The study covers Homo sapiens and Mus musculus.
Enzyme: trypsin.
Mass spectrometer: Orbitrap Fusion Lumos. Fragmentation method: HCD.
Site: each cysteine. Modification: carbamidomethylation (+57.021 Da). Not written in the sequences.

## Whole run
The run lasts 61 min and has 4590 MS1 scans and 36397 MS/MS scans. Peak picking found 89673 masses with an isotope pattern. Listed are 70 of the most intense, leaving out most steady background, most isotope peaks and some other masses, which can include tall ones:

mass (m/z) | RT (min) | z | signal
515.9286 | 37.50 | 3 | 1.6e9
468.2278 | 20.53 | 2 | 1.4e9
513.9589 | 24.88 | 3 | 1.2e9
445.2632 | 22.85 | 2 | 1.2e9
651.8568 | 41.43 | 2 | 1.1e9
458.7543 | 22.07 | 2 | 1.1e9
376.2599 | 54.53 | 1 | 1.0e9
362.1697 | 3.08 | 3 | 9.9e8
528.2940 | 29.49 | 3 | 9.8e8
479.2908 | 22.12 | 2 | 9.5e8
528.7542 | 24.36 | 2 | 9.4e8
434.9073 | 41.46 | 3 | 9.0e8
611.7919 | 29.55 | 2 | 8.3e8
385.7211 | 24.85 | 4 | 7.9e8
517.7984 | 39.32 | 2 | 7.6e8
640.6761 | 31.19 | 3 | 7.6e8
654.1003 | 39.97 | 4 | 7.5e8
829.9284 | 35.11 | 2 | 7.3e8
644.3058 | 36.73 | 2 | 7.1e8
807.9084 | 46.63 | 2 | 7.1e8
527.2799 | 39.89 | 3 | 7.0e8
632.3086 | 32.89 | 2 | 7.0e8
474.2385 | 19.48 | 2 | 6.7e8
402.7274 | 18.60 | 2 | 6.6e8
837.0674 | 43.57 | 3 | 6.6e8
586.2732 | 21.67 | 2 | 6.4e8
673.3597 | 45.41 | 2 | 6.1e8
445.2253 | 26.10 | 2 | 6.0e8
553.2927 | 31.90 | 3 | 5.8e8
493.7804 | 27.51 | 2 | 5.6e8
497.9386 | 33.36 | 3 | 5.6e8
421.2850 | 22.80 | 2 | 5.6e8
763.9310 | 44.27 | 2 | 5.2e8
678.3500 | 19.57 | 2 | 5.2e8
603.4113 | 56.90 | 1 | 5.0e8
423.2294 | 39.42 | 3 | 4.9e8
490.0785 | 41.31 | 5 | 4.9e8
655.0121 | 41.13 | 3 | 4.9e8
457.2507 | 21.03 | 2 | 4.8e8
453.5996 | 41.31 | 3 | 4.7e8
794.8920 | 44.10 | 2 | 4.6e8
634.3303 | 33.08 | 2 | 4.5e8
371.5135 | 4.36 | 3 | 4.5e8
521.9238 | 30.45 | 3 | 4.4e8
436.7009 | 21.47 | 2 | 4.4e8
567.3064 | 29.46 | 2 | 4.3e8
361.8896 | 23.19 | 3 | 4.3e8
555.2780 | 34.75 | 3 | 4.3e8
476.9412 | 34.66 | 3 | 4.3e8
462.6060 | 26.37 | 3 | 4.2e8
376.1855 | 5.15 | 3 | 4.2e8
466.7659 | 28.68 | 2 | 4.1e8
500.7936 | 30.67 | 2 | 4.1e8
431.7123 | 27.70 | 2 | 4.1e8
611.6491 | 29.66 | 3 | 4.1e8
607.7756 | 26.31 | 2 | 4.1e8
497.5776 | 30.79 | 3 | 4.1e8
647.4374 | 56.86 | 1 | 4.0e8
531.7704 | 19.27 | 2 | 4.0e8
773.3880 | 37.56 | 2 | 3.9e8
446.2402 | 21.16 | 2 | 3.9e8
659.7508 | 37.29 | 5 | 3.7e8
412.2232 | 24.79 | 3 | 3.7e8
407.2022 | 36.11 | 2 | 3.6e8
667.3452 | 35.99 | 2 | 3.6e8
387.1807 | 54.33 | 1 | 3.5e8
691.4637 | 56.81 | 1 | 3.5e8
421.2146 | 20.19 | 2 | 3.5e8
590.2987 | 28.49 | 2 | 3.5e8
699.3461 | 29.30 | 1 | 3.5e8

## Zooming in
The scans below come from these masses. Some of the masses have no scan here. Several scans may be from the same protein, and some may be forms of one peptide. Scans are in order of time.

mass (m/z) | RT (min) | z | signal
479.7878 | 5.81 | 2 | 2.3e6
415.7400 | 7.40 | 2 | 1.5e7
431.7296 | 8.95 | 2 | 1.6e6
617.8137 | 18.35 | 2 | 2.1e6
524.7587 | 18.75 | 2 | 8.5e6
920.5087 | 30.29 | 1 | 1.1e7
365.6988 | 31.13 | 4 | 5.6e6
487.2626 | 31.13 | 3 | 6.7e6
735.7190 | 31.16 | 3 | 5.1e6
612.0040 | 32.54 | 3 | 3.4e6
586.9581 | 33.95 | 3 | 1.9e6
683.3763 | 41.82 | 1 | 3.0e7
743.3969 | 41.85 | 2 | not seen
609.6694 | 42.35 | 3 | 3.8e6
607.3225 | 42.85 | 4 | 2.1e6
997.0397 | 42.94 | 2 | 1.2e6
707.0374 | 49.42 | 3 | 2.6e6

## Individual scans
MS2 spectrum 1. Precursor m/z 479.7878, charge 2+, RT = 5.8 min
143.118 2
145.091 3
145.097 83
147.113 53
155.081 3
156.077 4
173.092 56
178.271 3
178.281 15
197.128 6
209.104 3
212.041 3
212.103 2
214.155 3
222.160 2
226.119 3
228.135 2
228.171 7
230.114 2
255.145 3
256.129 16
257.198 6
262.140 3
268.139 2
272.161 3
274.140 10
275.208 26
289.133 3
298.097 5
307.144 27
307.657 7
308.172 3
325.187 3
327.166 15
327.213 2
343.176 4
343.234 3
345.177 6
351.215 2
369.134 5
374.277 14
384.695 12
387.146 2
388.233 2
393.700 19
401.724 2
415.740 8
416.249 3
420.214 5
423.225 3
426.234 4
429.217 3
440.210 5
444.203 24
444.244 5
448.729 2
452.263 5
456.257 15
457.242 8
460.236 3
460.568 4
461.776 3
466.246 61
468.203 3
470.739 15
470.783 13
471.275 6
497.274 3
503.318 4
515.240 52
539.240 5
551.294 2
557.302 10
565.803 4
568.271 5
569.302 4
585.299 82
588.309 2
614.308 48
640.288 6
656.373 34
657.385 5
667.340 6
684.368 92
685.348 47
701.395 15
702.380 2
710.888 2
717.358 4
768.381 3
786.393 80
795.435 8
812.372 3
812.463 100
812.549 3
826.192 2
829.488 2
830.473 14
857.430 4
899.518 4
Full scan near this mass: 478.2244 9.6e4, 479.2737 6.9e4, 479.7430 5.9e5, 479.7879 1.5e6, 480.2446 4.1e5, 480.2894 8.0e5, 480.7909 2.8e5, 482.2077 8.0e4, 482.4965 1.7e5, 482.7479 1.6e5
Peak identities:
ion	m/z
y1 +K	147.113
y2 +K	275.208
y3 +V	374.277
y4 +E	503.318
b3 +RAV	327.213
b4 +E	456.257
b5 +E	585.299
b6 +V	684.368
b7 +K	812.463
y2-H2O	257.198
y5-NH3++	308.172
b5-NH3	568.271
b6-NH3	667.340
b7-NH3	795.435
a5	557.302
a6	656.373
precursor-H2O++	470.783
precursor-NH3++	471.275
Proposed sequence: RAVEEVKK
Match confidence: 90%
From: KH domain-containing RNA-binding protein QKI (QKI, Q96PU8)
Another precursor seems to contribute: TATAVAHCK, charge 2, m/z 479.74; its peaks: b2 173.092, b3 274.140, y2 307.144, b4 345.177, y3 444.203, b5 444.244, y4 515.240, y5 614.308, y6 685.348, y7 786.393, b8 812.372, y8 857.430

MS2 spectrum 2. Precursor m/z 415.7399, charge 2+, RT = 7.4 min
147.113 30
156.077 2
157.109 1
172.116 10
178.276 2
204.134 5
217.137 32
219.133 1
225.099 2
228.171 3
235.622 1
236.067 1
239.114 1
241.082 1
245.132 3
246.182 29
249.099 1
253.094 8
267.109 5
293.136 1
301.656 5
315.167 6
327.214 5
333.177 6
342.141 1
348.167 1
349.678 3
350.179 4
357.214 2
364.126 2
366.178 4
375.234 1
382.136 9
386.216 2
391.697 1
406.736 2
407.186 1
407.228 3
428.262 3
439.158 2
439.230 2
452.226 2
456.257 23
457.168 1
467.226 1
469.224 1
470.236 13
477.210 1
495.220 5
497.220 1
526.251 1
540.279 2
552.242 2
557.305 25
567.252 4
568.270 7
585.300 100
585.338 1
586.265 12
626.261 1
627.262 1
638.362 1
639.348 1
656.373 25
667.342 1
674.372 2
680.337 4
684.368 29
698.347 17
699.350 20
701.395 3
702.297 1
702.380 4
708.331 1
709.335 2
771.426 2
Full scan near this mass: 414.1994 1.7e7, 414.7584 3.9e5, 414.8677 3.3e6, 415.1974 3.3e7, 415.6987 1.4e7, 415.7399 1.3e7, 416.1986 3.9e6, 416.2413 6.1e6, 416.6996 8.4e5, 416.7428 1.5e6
Relative to scan 1, the neutral mass is about 128.10 Da lighter. Recurring here: that scan's b3, b4, b5, b6 and y1. Moved by the same mass: that scan's y3 to 246.182 (y2 here).
Peak identities:
ion	m/z
y1 +K	147.113
y2 +V	246.182
y6	674.372
b3 +RAV	327.214
b4 +E	456.257
b5 +E	585.300
b6 +V	684.368
y2-H2O	228.171
y3-H2O	357.214
b4-NH3	439.230
b5-NH3	568.270
b6-NH3	667.342
a4	428.262
a5	557.305
a6	656.373
precursor-H2O++	406.736
precursor-NH3++	407.228
Proposed sequence: RAVEEVK
Match confidence: 99%
From: KH domain-containing RNA-binding protein QKI (QKI, Q96PU8) (or a close relative)
Another precursor seems to contribute: MLDHEGK, charge 2, m/z 415.20; its peaks: y2 204.134, b2 245.132, y3 333.177, y4 470.236, b4 497.220, b5 626.261, y6 698.347

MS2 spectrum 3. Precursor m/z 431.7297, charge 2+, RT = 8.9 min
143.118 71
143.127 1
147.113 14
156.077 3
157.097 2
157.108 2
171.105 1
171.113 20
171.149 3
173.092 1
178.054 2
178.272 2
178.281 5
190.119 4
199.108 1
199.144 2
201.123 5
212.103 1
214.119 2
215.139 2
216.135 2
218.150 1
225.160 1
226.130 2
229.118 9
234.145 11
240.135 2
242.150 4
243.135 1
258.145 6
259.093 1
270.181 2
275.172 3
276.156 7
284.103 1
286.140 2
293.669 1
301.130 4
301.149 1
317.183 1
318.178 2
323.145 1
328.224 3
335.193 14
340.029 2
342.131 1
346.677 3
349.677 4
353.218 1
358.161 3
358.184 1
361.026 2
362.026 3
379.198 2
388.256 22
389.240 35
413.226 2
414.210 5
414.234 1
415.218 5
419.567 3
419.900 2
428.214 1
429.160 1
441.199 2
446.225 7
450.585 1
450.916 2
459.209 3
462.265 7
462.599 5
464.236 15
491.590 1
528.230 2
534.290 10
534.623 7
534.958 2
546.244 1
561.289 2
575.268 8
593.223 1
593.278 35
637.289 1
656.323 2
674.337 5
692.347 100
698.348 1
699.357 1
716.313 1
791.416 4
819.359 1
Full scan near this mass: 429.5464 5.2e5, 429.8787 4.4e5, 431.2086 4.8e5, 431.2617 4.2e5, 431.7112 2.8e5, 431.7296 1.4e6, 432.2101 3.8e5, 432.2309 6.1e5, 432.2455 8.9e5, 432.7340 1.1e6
Peak identities:
ion	m/z
y1 +K	147.113
y2 +S	234.145
y3 +T	335.193
y4 +E	464.236
y5 +E	593.278
y6 +V	692.347
y6++	346.677
y7 +V	791.416
b2 +AV	171.113
b3 +V	270.181
y2-H2O	216.135
y3-H2O	317.183
y4-H2O	446.225
y5-H2O	575.268
y6-H2O	674.337
a2	143.118
internal VV-CO	171.149
internal VV	199.144
internal VE-CO	201.123
internal VE	229.118
internal EE	259.093
internal VEE	358.161
internal VEET	459.209
Proposed sequence: AVVEETSK
Match confidence: 99%
From: E3 ubiquitin-protein ligase MYCBP2 (MYCBP2, O75592)

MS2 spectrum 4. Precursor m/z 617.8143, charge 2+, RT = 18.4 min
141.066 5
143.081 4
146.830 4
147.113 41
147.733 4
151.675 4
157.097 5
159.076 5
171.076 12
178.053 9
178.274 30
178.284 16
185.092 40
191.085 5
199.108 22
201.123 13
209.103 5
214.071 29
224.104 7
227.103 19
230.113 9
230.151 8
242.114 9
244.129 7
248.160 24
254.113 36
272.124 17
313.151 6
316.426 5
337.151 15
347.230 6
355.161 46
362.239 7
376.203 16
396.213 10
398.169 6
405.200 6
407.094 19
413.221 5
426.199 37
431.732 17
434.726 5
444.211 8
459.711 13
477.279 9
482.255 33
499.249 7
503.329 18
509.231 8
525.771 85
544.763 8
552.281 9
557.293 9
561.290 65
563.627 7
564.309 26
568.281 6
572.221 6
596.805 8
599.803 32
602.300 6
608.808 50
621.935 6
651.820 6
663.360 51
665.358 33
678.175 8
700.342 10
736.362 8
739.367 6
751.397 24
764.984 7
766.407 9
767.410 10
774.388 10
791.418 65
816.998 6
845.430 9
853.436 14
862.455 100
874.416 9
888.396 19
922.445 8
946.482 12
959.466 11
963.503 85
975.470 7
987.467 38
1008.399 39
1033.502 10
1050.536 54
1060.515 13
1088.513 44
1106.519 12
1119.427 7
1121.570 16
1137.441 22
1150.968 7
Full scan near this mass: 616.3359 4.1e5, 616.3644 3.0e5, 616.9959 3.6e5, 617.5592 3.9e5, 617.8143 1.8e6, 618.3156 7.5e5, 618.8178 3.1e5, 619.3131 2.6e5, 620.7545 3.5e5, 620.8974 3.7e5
Peak identities:
ion	m/z
y1 +K	147.113
y2 +T	248.160
y3 +V	347.230
y4 +R	503.329
y5 +C	663.360
y6 +Q	791.418
y6++	396.213
y7 +A	862.455
y7++	431.732
y8 +T	963.503
y8++	482.255
y9 +S	1050.536
y9++	525.771
y10 +A	1121.570
y10++	561.290
b2 +[Acetyl]-AA	185.092
b3 +S	272.124
b5 +TA	444.211
b8 +QCR	888.396
b9 +V	987.467
b10 +T	1088.513
b10++	544.763
y2-H2O	230.151
y6-NH3	774.388
y7-NH3	845.430
y8-NH3	946.482
y9-NH3	1033.502
y10-H2O++	552.281
b3-H2O	254.113
b4-H2O	355.161
b5-H2O	426.199
a2	157.097
a3	244.129
a9	959.466
a10	1060.515
precursor-H2O++	608.808
internal AS-H2O	141.066
internal AS	159.076
internal VT	201.123
Proposed sequence: [Acetyl]-AASTAQCRVTK
Match confidence: 99%
From: Widely-interspaced zinc finger motifs (Wiz, F6ZBR8, Mus musculus)

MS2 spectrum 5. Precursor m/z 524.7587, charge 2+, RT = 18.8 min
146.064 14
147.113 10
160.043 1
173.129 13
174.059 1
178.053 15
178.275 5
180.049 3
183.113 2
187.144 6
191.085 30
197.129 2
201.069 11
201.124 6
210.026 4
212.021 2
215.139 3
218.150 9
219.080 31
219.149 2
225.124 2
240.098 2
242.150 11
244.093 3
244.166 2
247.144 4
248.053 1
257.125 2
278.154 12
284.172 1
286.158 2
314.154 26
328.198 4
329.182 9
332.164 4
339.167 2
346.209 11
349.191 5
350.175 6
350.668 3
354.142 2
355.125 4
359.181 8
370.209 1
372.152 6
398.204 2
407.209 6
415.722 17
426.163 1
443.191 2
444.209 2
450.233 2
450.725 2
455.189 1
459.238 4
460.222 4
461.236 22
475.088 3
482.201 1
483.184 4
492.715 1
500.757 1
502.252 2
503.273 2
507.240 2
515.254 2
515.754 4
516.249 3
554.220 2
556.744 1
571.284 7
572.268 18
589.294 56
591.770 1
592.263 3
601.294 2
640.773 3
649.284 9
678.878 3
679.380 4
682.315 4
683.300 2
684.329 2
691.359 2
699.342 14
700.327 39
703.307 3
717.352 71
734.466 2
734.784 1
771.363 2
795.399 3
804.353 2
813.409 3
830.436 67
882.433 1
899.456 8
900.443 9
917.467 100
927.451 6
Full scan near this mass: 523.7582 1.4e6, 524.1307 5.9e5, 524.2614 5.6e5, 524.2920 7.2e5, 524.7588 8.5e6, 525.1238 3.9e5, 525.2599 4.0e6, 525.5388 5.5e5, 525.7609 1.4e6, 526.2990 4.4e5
Peak identities:
ion	m/z
y1 +K	147.113
y2 +A	218.150
y3 +Q	346.209
y4 +D	461.236
y5 +Q	589.294
y6 +Q	717.352
y6++	359.181
y7 +L	830.436
y7++	415.722
y8 +S	917.467
y8++	459.238
b2 +MS	219.080
b3 +L	332.164
b4 +Q	460.222
b6 +QD	703.307
y2-NH3	201.124
y3-H2O	328.198
y3-NH3	329.182
y4-NH3	444.209
y5-H2O	571.284
y5-NH3	572.268
y6-H2O	699.342
y6-NH3	700.327
y6-H2O++	350.175
y6-NH3++	350.668
y7-NH3	813.409
y7-NH3++	407.209
y8-H2O	899.456
y8-NH3	900.443
y8-H2O++	450.233
y8-NH3++	450.725
b2-H2O	201.069
b3-H2O	314.154
a2	191.085
precursor-H2O++	515.754
precursor-NH3++	516.249
internal LQ	242.150
internal QD	244.093
internal QQ	257.125
internal LQQ	370.209
internal QQD	372.152
internal QDQA	443.191
Proposed sequence: MSLQQDQAK
Match confidence: 99%
From: E3 ubiquitin-protein ligase MYCBP2 (MYCBP2, O75592)

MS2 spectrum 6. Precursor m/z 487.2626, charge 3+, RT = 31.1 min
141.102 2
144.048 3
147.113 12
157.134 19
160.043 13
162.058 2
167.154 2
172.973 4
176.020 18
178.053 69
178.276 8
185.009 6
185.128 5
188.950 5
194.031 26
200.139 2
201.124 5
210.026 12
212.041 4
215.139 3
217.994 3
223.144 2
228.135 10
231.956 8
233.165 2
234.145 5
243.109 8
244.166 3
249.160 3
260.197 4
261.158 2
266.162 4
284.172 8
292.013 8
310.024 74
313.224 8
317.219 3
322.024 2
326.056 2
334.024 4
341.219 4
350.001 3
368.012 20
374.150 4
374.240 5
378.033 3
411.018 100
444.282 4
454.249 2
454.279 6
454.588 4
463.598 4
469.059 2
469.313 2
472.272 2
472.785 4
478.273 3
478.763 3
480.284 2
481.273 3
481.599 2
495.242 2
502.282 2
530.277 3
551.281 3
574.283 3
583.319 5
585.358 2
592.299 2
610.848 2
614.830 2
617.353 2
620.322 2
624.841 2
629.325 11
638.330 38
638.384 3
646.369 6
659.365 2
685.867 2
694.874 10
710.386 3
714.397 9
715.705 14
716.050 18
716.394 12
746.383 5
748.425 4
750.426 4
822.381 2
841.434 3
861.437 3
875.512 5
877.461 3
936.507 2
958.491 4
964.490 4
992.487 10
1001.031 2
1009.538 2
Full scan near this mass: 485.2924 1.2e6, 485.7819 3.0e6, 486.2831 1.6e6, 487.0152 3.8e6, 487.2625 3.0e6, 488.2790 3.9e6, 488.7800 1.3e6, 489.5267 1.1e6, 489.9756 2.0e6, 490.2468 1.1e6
Peak identities:
ion	m/z
y1 +K	147.113
y2 +H	284.172
y4 +GL	454.279
y5 +E	583.319
y6 +Y	746.383
y10++	638.330
y11++ +L	694.874
b2 +AL	185.128
b4 +MR	472.272
b5 +L	585.358
b6 +E	714.397
b7 +Y	877.461
y2-H2O	266.162
y10-H2O++	629.325
y11-H2O++	685.867
b8-NH3++	495.242
a2	157.134
Proposed sequence: ALMRLEYEGLHK
Match confidence: 99%
From: E3 ubiquitin-protein ligase MYCBP2 (MYCBP2, O75592)

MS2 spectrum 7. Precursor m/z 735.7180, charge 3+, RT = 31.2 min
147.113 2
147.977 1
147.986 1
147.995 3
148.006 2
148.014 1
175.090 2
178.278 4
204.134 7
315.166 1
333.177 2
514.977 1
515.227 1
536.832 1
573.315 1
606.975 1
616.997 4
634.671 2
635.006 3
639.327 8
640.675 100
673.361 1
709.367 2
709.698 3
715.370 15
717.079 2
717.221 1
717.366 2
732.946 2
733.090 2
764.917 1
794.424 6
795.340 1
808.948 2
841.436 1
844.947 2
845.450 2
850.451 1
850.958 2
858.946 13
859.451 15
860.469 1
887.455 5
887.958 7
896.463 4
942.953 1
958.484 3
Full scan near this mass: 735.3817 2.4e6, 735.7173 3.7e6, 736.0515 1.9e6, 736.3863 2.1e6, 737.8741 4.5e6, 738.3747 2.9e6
Peak identities: nothing assigned
Proposed sequence: unassigned

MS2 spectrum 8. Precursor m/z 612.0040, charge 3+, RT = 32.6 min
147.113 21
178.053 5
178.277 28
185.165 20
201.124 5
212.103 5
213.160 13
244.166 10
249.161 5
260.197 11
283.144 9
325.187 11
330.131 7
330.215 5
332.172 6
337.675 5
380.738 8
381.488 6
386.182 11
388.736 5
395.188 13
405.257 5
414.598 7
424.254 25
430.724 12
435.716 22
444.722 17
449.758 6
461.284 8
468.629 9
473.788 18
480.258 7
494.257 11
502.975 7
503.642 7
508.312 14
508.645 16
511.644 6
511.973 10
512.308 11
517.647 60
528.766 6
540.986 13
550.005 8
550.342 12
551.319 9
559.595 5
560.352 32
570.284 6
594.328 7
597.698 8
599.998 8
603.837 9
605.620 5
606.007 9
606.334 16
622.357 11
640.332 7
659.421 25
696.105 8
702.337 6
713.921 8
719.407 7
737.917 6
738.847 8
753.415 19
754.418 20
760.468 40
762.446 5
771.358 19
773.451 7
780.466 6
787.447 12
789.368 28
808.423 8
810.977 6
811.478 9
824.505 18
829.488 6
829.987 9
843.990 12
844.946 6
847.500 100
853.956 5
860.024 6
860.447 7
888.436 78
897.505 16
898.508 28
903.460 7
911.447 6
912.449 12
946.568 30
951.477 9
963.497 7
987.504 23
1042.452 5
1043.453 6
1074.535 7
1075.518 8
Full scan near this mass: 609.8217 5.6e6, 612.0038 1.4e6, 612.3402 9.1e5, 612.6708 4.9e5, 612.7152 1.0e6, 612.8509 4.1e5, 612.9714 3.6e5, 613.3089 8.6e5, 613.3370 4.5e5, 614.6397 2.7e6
Peak identities:
ion	m/z
y1 +K	147.113
y4 +RAS	461.284
y5 +V	560.352
y6 +V	659.421
y6++	330.215
y7 +T	760.468
y7++	380.738
y8 +S	847.500
y8++	424.254
y9 +V	946.568
y9++	473.788
y15++	780.466
b6	702.337
b7 +S	789.368
b7++	395.188
b8 +V	888.436
b8++	444.722
b9 +V	987.504
b9++	494.257
b10 +S	1074.535
y8-H2O	829.488
b7-H2O	771.358
b7-H2O++	386.182
b8-H2O++	435.716
b10-H2O++	528.766
a8	860.447
precursor-H2O+++	606.007
precursor-NH3+++	606.334
internal LS	201.124
Proposed sequence: NCSRALSVVSTVVRASK
Match confidence: 99%
From: E3 ubiquitin-protein ligase MYCBP2 (MYCBP2, O75592)

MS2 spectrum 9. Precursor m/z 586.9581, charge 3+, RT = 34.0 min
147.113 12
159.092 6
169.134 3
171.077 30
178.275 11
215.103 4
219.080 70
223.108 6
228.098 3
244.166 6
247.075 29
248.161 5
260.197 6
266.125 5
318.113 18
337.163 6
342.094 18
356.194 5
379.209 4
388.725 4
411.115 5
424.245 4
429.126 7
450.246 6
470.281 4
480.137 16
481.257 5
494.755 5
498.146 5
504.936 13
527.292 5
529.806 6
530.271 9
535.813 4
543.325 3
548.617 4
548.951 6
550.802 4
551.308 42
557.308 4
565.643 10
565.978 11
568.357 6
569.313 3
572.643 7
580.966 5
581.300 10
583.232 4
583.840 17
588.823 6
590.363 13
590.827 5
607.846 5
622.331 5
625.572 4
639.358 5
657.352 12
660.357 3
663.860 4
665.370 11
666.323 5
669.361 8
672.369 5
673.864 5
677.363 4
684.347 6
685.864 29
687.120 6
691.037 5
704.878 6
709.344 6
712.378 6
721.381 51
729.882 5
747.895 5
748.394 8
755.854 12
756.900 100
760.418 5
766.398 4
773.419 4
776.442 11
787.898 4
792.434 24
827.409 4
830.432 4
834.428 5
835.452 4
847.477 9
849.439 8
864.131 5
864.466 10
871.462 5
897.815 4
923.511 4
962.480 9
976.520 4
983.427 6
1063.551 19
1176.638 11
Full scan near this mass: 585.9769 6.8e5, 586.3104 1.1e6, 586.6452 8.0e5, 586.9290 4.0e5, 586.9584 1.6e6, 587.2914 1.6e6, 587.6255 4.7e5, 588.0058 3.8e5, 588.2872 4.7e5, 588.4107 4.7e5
Peak identities:
ion	m/z
y1 +K	147.113
y2 +T	248.161
y5 +SRV	590.363
y6 +W	776.442
y6++	388.725
y7 +A	847.477
y7++	424.245
y8 +E	976.520
y9 +S	1063.551
y10 +L	1176.638
y10++	588.823
y11++ +H	657.352
y12++ +G	685.864
y13++ +A	721.381
y13+++	481.257
y14++ +A	756.900
y14+++	504.936
y15+++ +M	548.617
b2 +DM	247.075
b3 +A	318.113
b6 +AGH	583.232
b10	983.427
y13-H2O++	712.378
y14-H2O++	747.895
y14-NH3++	748.394
a2	219.080
internal AGH	266.125
internal AAGH	337.163
internal AGHL	379.209
Imm-W	159.092
y15+++ isotope	548.951
Proposed sequence: DMAAGHLSEAWSRVTK
Match confidence: 99%
From: E3 ubiquitin-protein ligase MYCBP2 (MYCBP2, O75592)

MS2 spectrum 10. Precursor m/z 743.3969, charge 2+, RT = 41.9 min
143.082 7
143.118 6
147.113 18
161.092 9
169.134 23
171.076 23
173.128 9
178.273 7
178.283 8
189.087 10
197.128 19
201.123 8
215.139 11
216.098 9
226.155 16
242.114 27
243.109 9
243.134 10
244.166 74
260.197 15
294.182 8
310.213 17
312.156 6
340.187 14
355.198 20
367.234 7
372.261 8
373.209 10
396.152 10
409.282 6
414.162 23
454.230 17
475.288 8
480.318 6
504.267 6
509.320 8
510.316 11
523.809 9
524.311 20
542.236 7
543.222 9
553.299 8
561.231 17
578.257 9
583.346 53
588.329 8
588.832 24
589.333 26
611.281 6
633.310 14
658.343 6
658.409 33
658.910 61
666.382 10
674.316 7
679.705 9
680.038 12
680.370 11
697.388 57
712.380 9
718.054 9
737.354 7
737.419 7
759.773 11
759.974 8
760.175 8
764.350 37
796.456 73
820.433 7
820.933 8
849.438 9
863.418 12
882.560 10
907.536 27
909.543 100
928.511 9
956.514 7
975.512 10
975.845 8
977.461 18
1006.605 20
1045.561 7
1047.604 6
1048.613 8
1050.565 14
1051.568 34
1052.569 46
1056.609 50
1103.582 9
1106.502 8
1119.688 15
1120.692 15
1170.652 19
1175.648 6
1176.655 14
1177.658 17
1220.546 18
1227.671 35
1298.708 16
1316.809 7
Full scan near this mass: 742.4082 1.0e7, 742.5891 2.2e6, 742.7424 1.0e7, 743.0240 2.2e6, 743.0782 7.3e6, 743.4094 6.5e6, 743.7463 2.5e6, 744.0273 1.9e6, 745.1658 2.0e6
Peak identities: nothing assigned
Proposed sequence: no peptide assigned
Some peaks fit a peptide that may have been co-isolated: STAGNFLVNPLEPK, charge 2, m/z 743.90; its peaks: y1 147.113, b2 189.087, y2 244.166, y3 373.209, b6 578.257, y5 583.346, y6 697.388, y7 796.456, y8 909.543, y9 1056.609, y10 1170.652, y11 1227.671, y12 1298.708

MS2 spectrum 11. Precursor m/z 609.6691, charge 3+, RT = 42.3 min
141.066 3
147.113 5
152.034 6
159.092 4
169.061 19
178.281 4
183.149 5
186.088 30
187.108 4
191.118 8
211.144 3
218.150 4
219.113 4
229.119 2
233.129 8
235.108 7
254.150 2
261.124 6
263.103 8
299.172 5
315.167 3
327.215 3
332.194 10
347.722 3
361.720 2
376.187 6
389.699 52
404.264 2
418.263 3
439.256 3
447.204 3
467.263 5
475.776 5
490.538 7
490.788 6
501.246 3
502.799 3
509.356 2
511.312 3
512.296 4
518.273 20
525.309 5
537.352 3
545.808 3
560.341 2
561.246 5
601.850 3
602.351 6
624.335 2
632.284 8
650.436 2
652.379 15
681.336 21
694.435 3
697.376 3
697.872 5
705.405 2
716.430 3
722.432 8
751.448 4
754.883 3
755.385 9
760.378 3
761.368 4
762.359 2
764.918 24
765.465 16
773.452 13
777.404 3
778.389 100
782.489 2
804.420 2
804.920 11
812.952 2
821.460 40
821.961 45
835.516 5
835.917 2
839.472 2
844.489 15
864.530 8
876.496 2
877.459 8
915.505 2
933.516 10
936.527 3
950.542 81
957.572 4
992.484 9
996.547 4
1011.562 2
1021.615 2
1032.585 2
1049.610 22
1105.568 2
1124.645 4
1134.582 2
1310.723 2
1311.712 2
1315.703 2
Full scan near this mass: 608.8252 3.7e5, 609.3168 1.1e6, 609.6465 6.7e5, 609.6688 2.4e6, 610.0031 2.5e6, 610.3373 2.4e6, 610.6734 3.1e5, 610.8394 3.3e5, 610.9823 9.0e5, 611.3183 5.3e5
Peak identities:
ion	m/z
y1 +K	147.113
y2 +A	218.150
y3 +N	332.194
y4 +W	518.273
y5 +Y	681.336
y6 +P	778.389
y6++	389.699
y7 +V	877.459
y8 +D	992.484
y9 +L	1105.568
y11 +PI	1315.703
y13++ +GR	764.918
y14++ +L	821.460
b2 +GQ	186.088
b3 +L	299.172
b5 +GR	512.296
b7 +PI	722.432
b7++	361.720
b8 +L	835.516
b8++	418.263
b9 +D	950.542
b9++	475.776
b10 +V	1049.610
b10++	525.309
y3-NH3	315.167
y4-NH3	501.246
y6-NH3	761.368
y14-NH3++	812.952
b2-NH3	169.061
b7-NH3	705.405
b9-NH3	933.516
b9-NH3++	467.263
b10-NH3	1032.585
a7	694.435
a10	1021.615
internal PI-CO	183.149
internal PI	211.144
internal LD	229.119
internal PY-CO	233.129
internal PY	261.124
internal LGR	327.215
internal PILD	439.256
internal PYW	447.204
internal PYWN	561.246
internal PYWNA	632.284
Imm-W	159.092
y14++ isotope	821.961
Proposed sequence: GQLGRPILDVPYWNAK
Match confidence: 99%
From: E3 ubiquitin-protein ligase MYCBP2 (MYCBP2, O75592)

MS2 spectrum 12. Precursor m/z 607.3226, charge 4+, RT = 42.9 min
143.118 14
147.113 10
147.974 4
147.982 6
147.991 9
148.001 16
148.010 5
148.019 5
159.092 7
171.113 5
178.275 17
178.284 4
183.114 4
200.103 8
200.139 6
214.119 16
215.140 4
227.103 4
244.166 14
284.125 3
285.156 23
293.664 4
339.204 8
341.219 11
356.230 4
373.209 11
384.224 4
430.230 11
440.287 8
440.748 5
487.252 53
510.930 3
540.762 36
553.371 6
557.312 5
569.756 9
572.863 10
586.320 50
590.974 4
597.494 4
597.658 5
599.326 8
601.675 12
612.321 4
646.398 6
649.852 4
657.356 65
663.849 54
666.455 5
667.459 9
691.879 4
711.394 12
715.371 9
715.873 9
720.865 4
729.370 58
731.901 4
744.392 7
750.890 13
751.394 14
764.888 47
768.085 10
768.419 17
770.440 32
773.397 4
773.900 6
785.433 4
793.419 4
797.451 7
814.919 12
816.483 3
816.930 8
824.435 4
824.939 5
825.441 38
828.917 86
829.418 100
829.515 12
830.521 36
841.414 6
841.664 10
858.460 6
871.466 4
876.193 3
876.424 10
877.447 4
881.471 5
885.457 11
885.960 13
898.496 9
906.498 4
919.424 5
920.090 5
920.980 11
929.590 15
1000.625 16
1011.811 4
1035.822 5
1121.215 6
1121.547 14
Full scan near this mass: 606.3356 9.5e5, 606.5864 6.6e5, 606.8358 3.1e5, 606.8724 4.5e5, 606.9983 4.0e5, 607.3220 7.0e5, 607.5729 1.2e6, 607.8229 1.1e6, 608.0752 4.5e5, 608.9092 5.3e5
Peak identities:
ion	m/z
y1 +K	147.113
y3 +PE	373.209
y4 +G	430.230
y5 +G	487.252
y6 +V	586.320
y6++	293.664
y7 +A	657.356
y8 +L	770.440
y9 +Q	898.496
y15++	773.900
b11++	599.326
b12++ +E	663.849
b13++ +M	729.370
b14++ +A	764.888
b15++ +Q	828.917
b16++ +L	885.457
b17++ +A	920.980
y9-NH3	881.471
internal AV-CO	143.118
internal AV	171.113
internal AQ	200.103
internal VGG	214.119
internal PE	227.103
internal GPE	284.125
internal GNL	285.156
internal LAVG	341.219
internal AQLA	384.224
b15++ isotope	829.418
b16++ isotope	885.960
Proposed sequence: AEVRPRGNLFGEMAQLAVGGPEK
Match confidence: 98%
From: E3 ubiquitin-protein ligase MYCBP2 (MYCBP2, O75592)

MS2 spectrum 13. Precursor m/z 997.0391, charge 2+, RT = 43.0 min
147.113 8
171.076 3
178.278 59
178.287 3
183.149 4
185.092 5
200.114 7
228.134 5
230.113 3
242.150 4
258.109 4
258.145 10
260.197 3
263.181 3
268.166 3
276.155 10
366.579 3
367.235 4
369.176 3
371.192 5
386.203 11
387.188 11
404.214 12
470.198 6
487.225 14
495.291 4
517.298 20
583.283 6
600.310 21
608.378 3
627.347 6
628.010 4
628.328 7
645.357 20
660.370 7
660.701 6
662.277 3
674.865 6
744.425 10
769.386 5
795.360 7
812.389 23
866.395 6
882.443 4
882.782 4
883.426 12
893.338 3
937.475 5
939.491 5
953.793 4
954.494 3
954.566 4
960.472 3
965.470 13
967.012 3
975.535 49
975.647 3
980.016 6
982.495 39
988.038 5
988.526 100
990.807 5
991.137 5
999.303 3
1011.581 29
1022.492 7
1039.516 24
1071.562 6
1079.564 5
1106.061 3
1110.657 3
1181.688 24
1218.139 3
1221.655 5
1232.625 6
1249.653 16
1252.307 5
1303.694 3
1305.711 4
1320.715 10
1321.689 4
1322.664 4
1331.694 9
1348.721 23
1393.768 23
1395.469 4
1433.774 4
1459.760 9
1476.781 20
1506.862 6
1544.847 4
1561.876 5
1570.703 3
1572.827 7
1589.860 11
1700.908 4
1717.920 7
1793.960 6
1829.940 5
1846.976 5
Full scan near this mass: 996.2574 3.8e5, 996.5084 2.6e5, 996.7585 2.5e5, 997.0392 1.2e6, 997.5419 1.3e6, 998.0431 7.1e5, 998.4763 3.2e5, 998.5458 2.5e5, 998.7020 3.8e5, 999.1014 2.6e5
Peak identities:
ion	m/z
y1 +K	147.113
y2 +E	276.155
y3 +Q	404.214
y4 +L	517.298
y5 +Q	645.357
y6 +V	744.425
y8 +PI	954.566
y9 +G	1011.581
y10 +V	1110.657
y11 +A	1181.688
y13 +PD	1393.768
y14 +L	1506.862
y17 +SAE	1793.960
b1 +[Carbamyl]-R	200.114
b4 +SAE	487.225
b5 +L	600.310
b7 +PD	812.389
b8 +A	883.426
b9 +V	982.495
b10 +G	1039.516
b12 +PI	1249.653
b13 +V	1348.721
b13++	674.865
b14 +Q	1476.781
b15 +L	1589.860
b16 +Q	1717.920
b17 +E	1846.976
y2-H2O	258.145
y3-H2O	386.203
y3-NH3	387.188
y5-H2O	627.347
y5-NH3	628.328
b4-NH3	470.198
b5-NH3	583.283
b7-NH3	795.360
b8-NH3	866.395
b9-NH3	965.470
b10-NH3	1022.492
b12-NH3	1232.625
b13-NH3	1331.694
b14-NH3	1459.760
b15-NH3	1572.827
b16-NH3	1700.908
b17-NH3	1829.940
a9	954.494
a12	1221.655
a15	1561.876
precursor-H2O++	988.038
precursor-NH3++	988.526
internal VQ	228.134
internal QE-CO	230.113
internal QL	242.150
internal QE	258.109
internal GPI	268.166
internal VGPI	367.235
internal LQE	371.192
Proposed sequence: [Carbamyl]-RSAELPDAVGPIVQLQEK
Match confidence: 80%
Runners-up: other [20%]
From: KH domain-containing RNA-binding protein QKI (QKI, Q96PU8), if the peptide is right

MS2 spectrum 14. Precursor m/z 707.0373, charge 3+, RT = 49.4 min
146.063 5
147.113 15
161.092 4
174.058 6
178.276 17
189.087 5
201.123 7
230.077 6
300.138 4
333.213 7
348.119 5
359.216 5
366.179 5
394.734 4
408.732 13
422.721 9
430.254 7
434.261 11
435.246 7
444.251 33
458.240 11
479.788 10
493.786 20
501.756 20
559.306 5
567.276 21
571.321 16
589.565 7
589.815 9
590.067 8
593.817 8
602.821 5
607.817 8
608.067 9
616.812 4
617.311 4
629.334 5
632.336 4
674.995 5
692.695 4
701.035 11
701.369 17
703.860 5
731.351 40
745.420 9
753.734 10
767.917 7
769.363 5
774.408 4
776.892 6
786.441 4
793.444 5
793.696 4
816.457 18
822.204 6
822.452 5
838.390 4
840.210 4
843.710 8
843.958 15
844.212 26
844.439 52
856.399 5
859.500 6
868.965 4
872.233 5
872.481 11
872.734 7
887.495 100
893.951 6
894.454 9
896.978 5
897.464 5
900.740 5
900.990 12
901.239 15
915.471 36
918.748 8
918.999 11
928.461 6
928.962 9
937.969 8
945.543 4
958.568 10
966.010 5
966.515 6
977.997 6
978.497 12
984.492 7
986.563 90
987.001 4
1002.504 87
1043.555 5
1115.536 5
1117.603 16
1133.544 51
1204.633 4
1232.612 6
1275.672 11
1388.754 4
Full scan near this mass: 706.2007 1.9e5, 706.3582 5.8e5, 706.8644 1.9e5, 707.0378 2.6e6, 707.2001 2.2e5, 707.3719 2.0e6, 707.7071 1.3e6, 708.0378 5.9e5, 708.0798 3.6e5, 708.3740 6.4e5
Peak identities:
ion	m/z
y1 +K	147.113
y3 +SV	333.213
y4 +T	434.261
y5 +H	571.321
y6 +C	731.351
y6++	366.179
y7 +L	844.439
y7++	422.721
y8 +A	915.471
y8++	458.240
y9 +S	1002.504
y9++	501.756
y10 +M	1133.544
y10++	567.276
y11 +V	1232.612
y11++	616.812
y18++	966.010
b2 +TS	189.087
b6	632.336
b7 +L	745.420
b8 +A	816.457
b8++	408.732
b9 +A	887.495
b9++	444.251
b10 +V	986.563
b10++	493.786
b11 +M	1117.603
b11++	559.306
b12 +S	1204.633
b12++	602.821
b13 +A	1275.672
b14 +L	1388.754
b17++ +CHT	893.951
b19++ +SV	987.001
y8-H2O	897.464
y9-H2O	984.492
y10-H2O	1115.536
b9-H2O++	435.246
b12-H2O++	593.817
b13-H2O++	629.334
b18-H2O++	928.461
b18-NH3++	928.962
b19-H2O++	977.997
a2	161.092
a9	859.500
a10	958.568
precursor-H2O+++	701.035
precursor-NH3+++	701.369
y11++ isotope	617.311
b17++ isotope	894.454
y18++ isotope	966.515
b19-H2O++ isotope	978.497
Proposed sequence: TSSSRLLAAVMSALCHTSVK
Match confidence: 99%
From: E3 ubiquitin-protein ligase MYCBP2 (MYCBP2, O75592)

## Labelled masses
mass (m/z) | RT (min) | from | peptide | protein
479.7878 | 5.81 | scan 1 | RAVEEVKK | QKI
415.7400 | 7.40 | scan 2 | RAVEEVK | QKI (or a close relative)
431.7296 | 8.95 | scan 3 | AVVEETSK | MYCBP2
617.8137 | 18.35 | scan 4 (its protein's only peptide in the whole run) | [Acetyl]-AASTAQCRVTK | Wiz (rests on one peptide)
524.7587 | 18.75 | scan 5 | MSLQQDQAK | MYCBP2
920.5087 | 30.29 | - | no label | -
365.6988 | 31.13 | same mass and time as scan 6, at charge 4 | ALMRLEYEGLHK | MYCBP2
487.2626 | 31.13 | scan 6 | ALMRLEYEGLHK | MYCBP2
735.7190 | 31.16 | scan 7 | no label | -
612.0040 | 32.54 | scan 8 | NCSRALSVVSTVVRASK | MYCBP2
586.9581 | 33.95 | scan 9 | DMAAGHLSEAWSRVTK | MYCBP2
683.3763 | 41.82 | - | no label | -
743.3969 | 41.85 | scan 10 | no label | -
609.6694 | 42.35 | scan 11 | GQLGRPILDVPYWNAK | MYCBP2
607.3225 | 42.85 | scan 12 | AEVRPRGNLFGEMAQLAVGGPEK | MYCBP2
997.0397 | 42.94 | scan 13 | [Carbamyl]-RSAELPDAVGPIVQLQEK (uncertain) | QKI, if the peptide is right
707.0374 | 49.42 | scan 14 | TSSSRLLAAVMSALCHTSVK | MYCBP2

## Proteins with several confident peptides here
- Scans 1 and 2: 2 peptides of KH domain-containing RNA-binding protein QKI (QKI, Q96PU8). These scans cover residues 170-177 of its 341 residues. 1 of the peptides could also come from a close relative. Scan 13 may belong here too.
- Scans 3, 5, 6, 8, 9, 11, 12 and 14: 8 peptides of E3 ubiquitin-protein ligase MYCBP2 (MYCBP2, O75592). These scans cover residues 1021-1036, 1486-1493, 1582-1601, 1905-1921, 2318-2326, 3215-3237, 4181-4196 and 4505-4516 of its 4678 residues.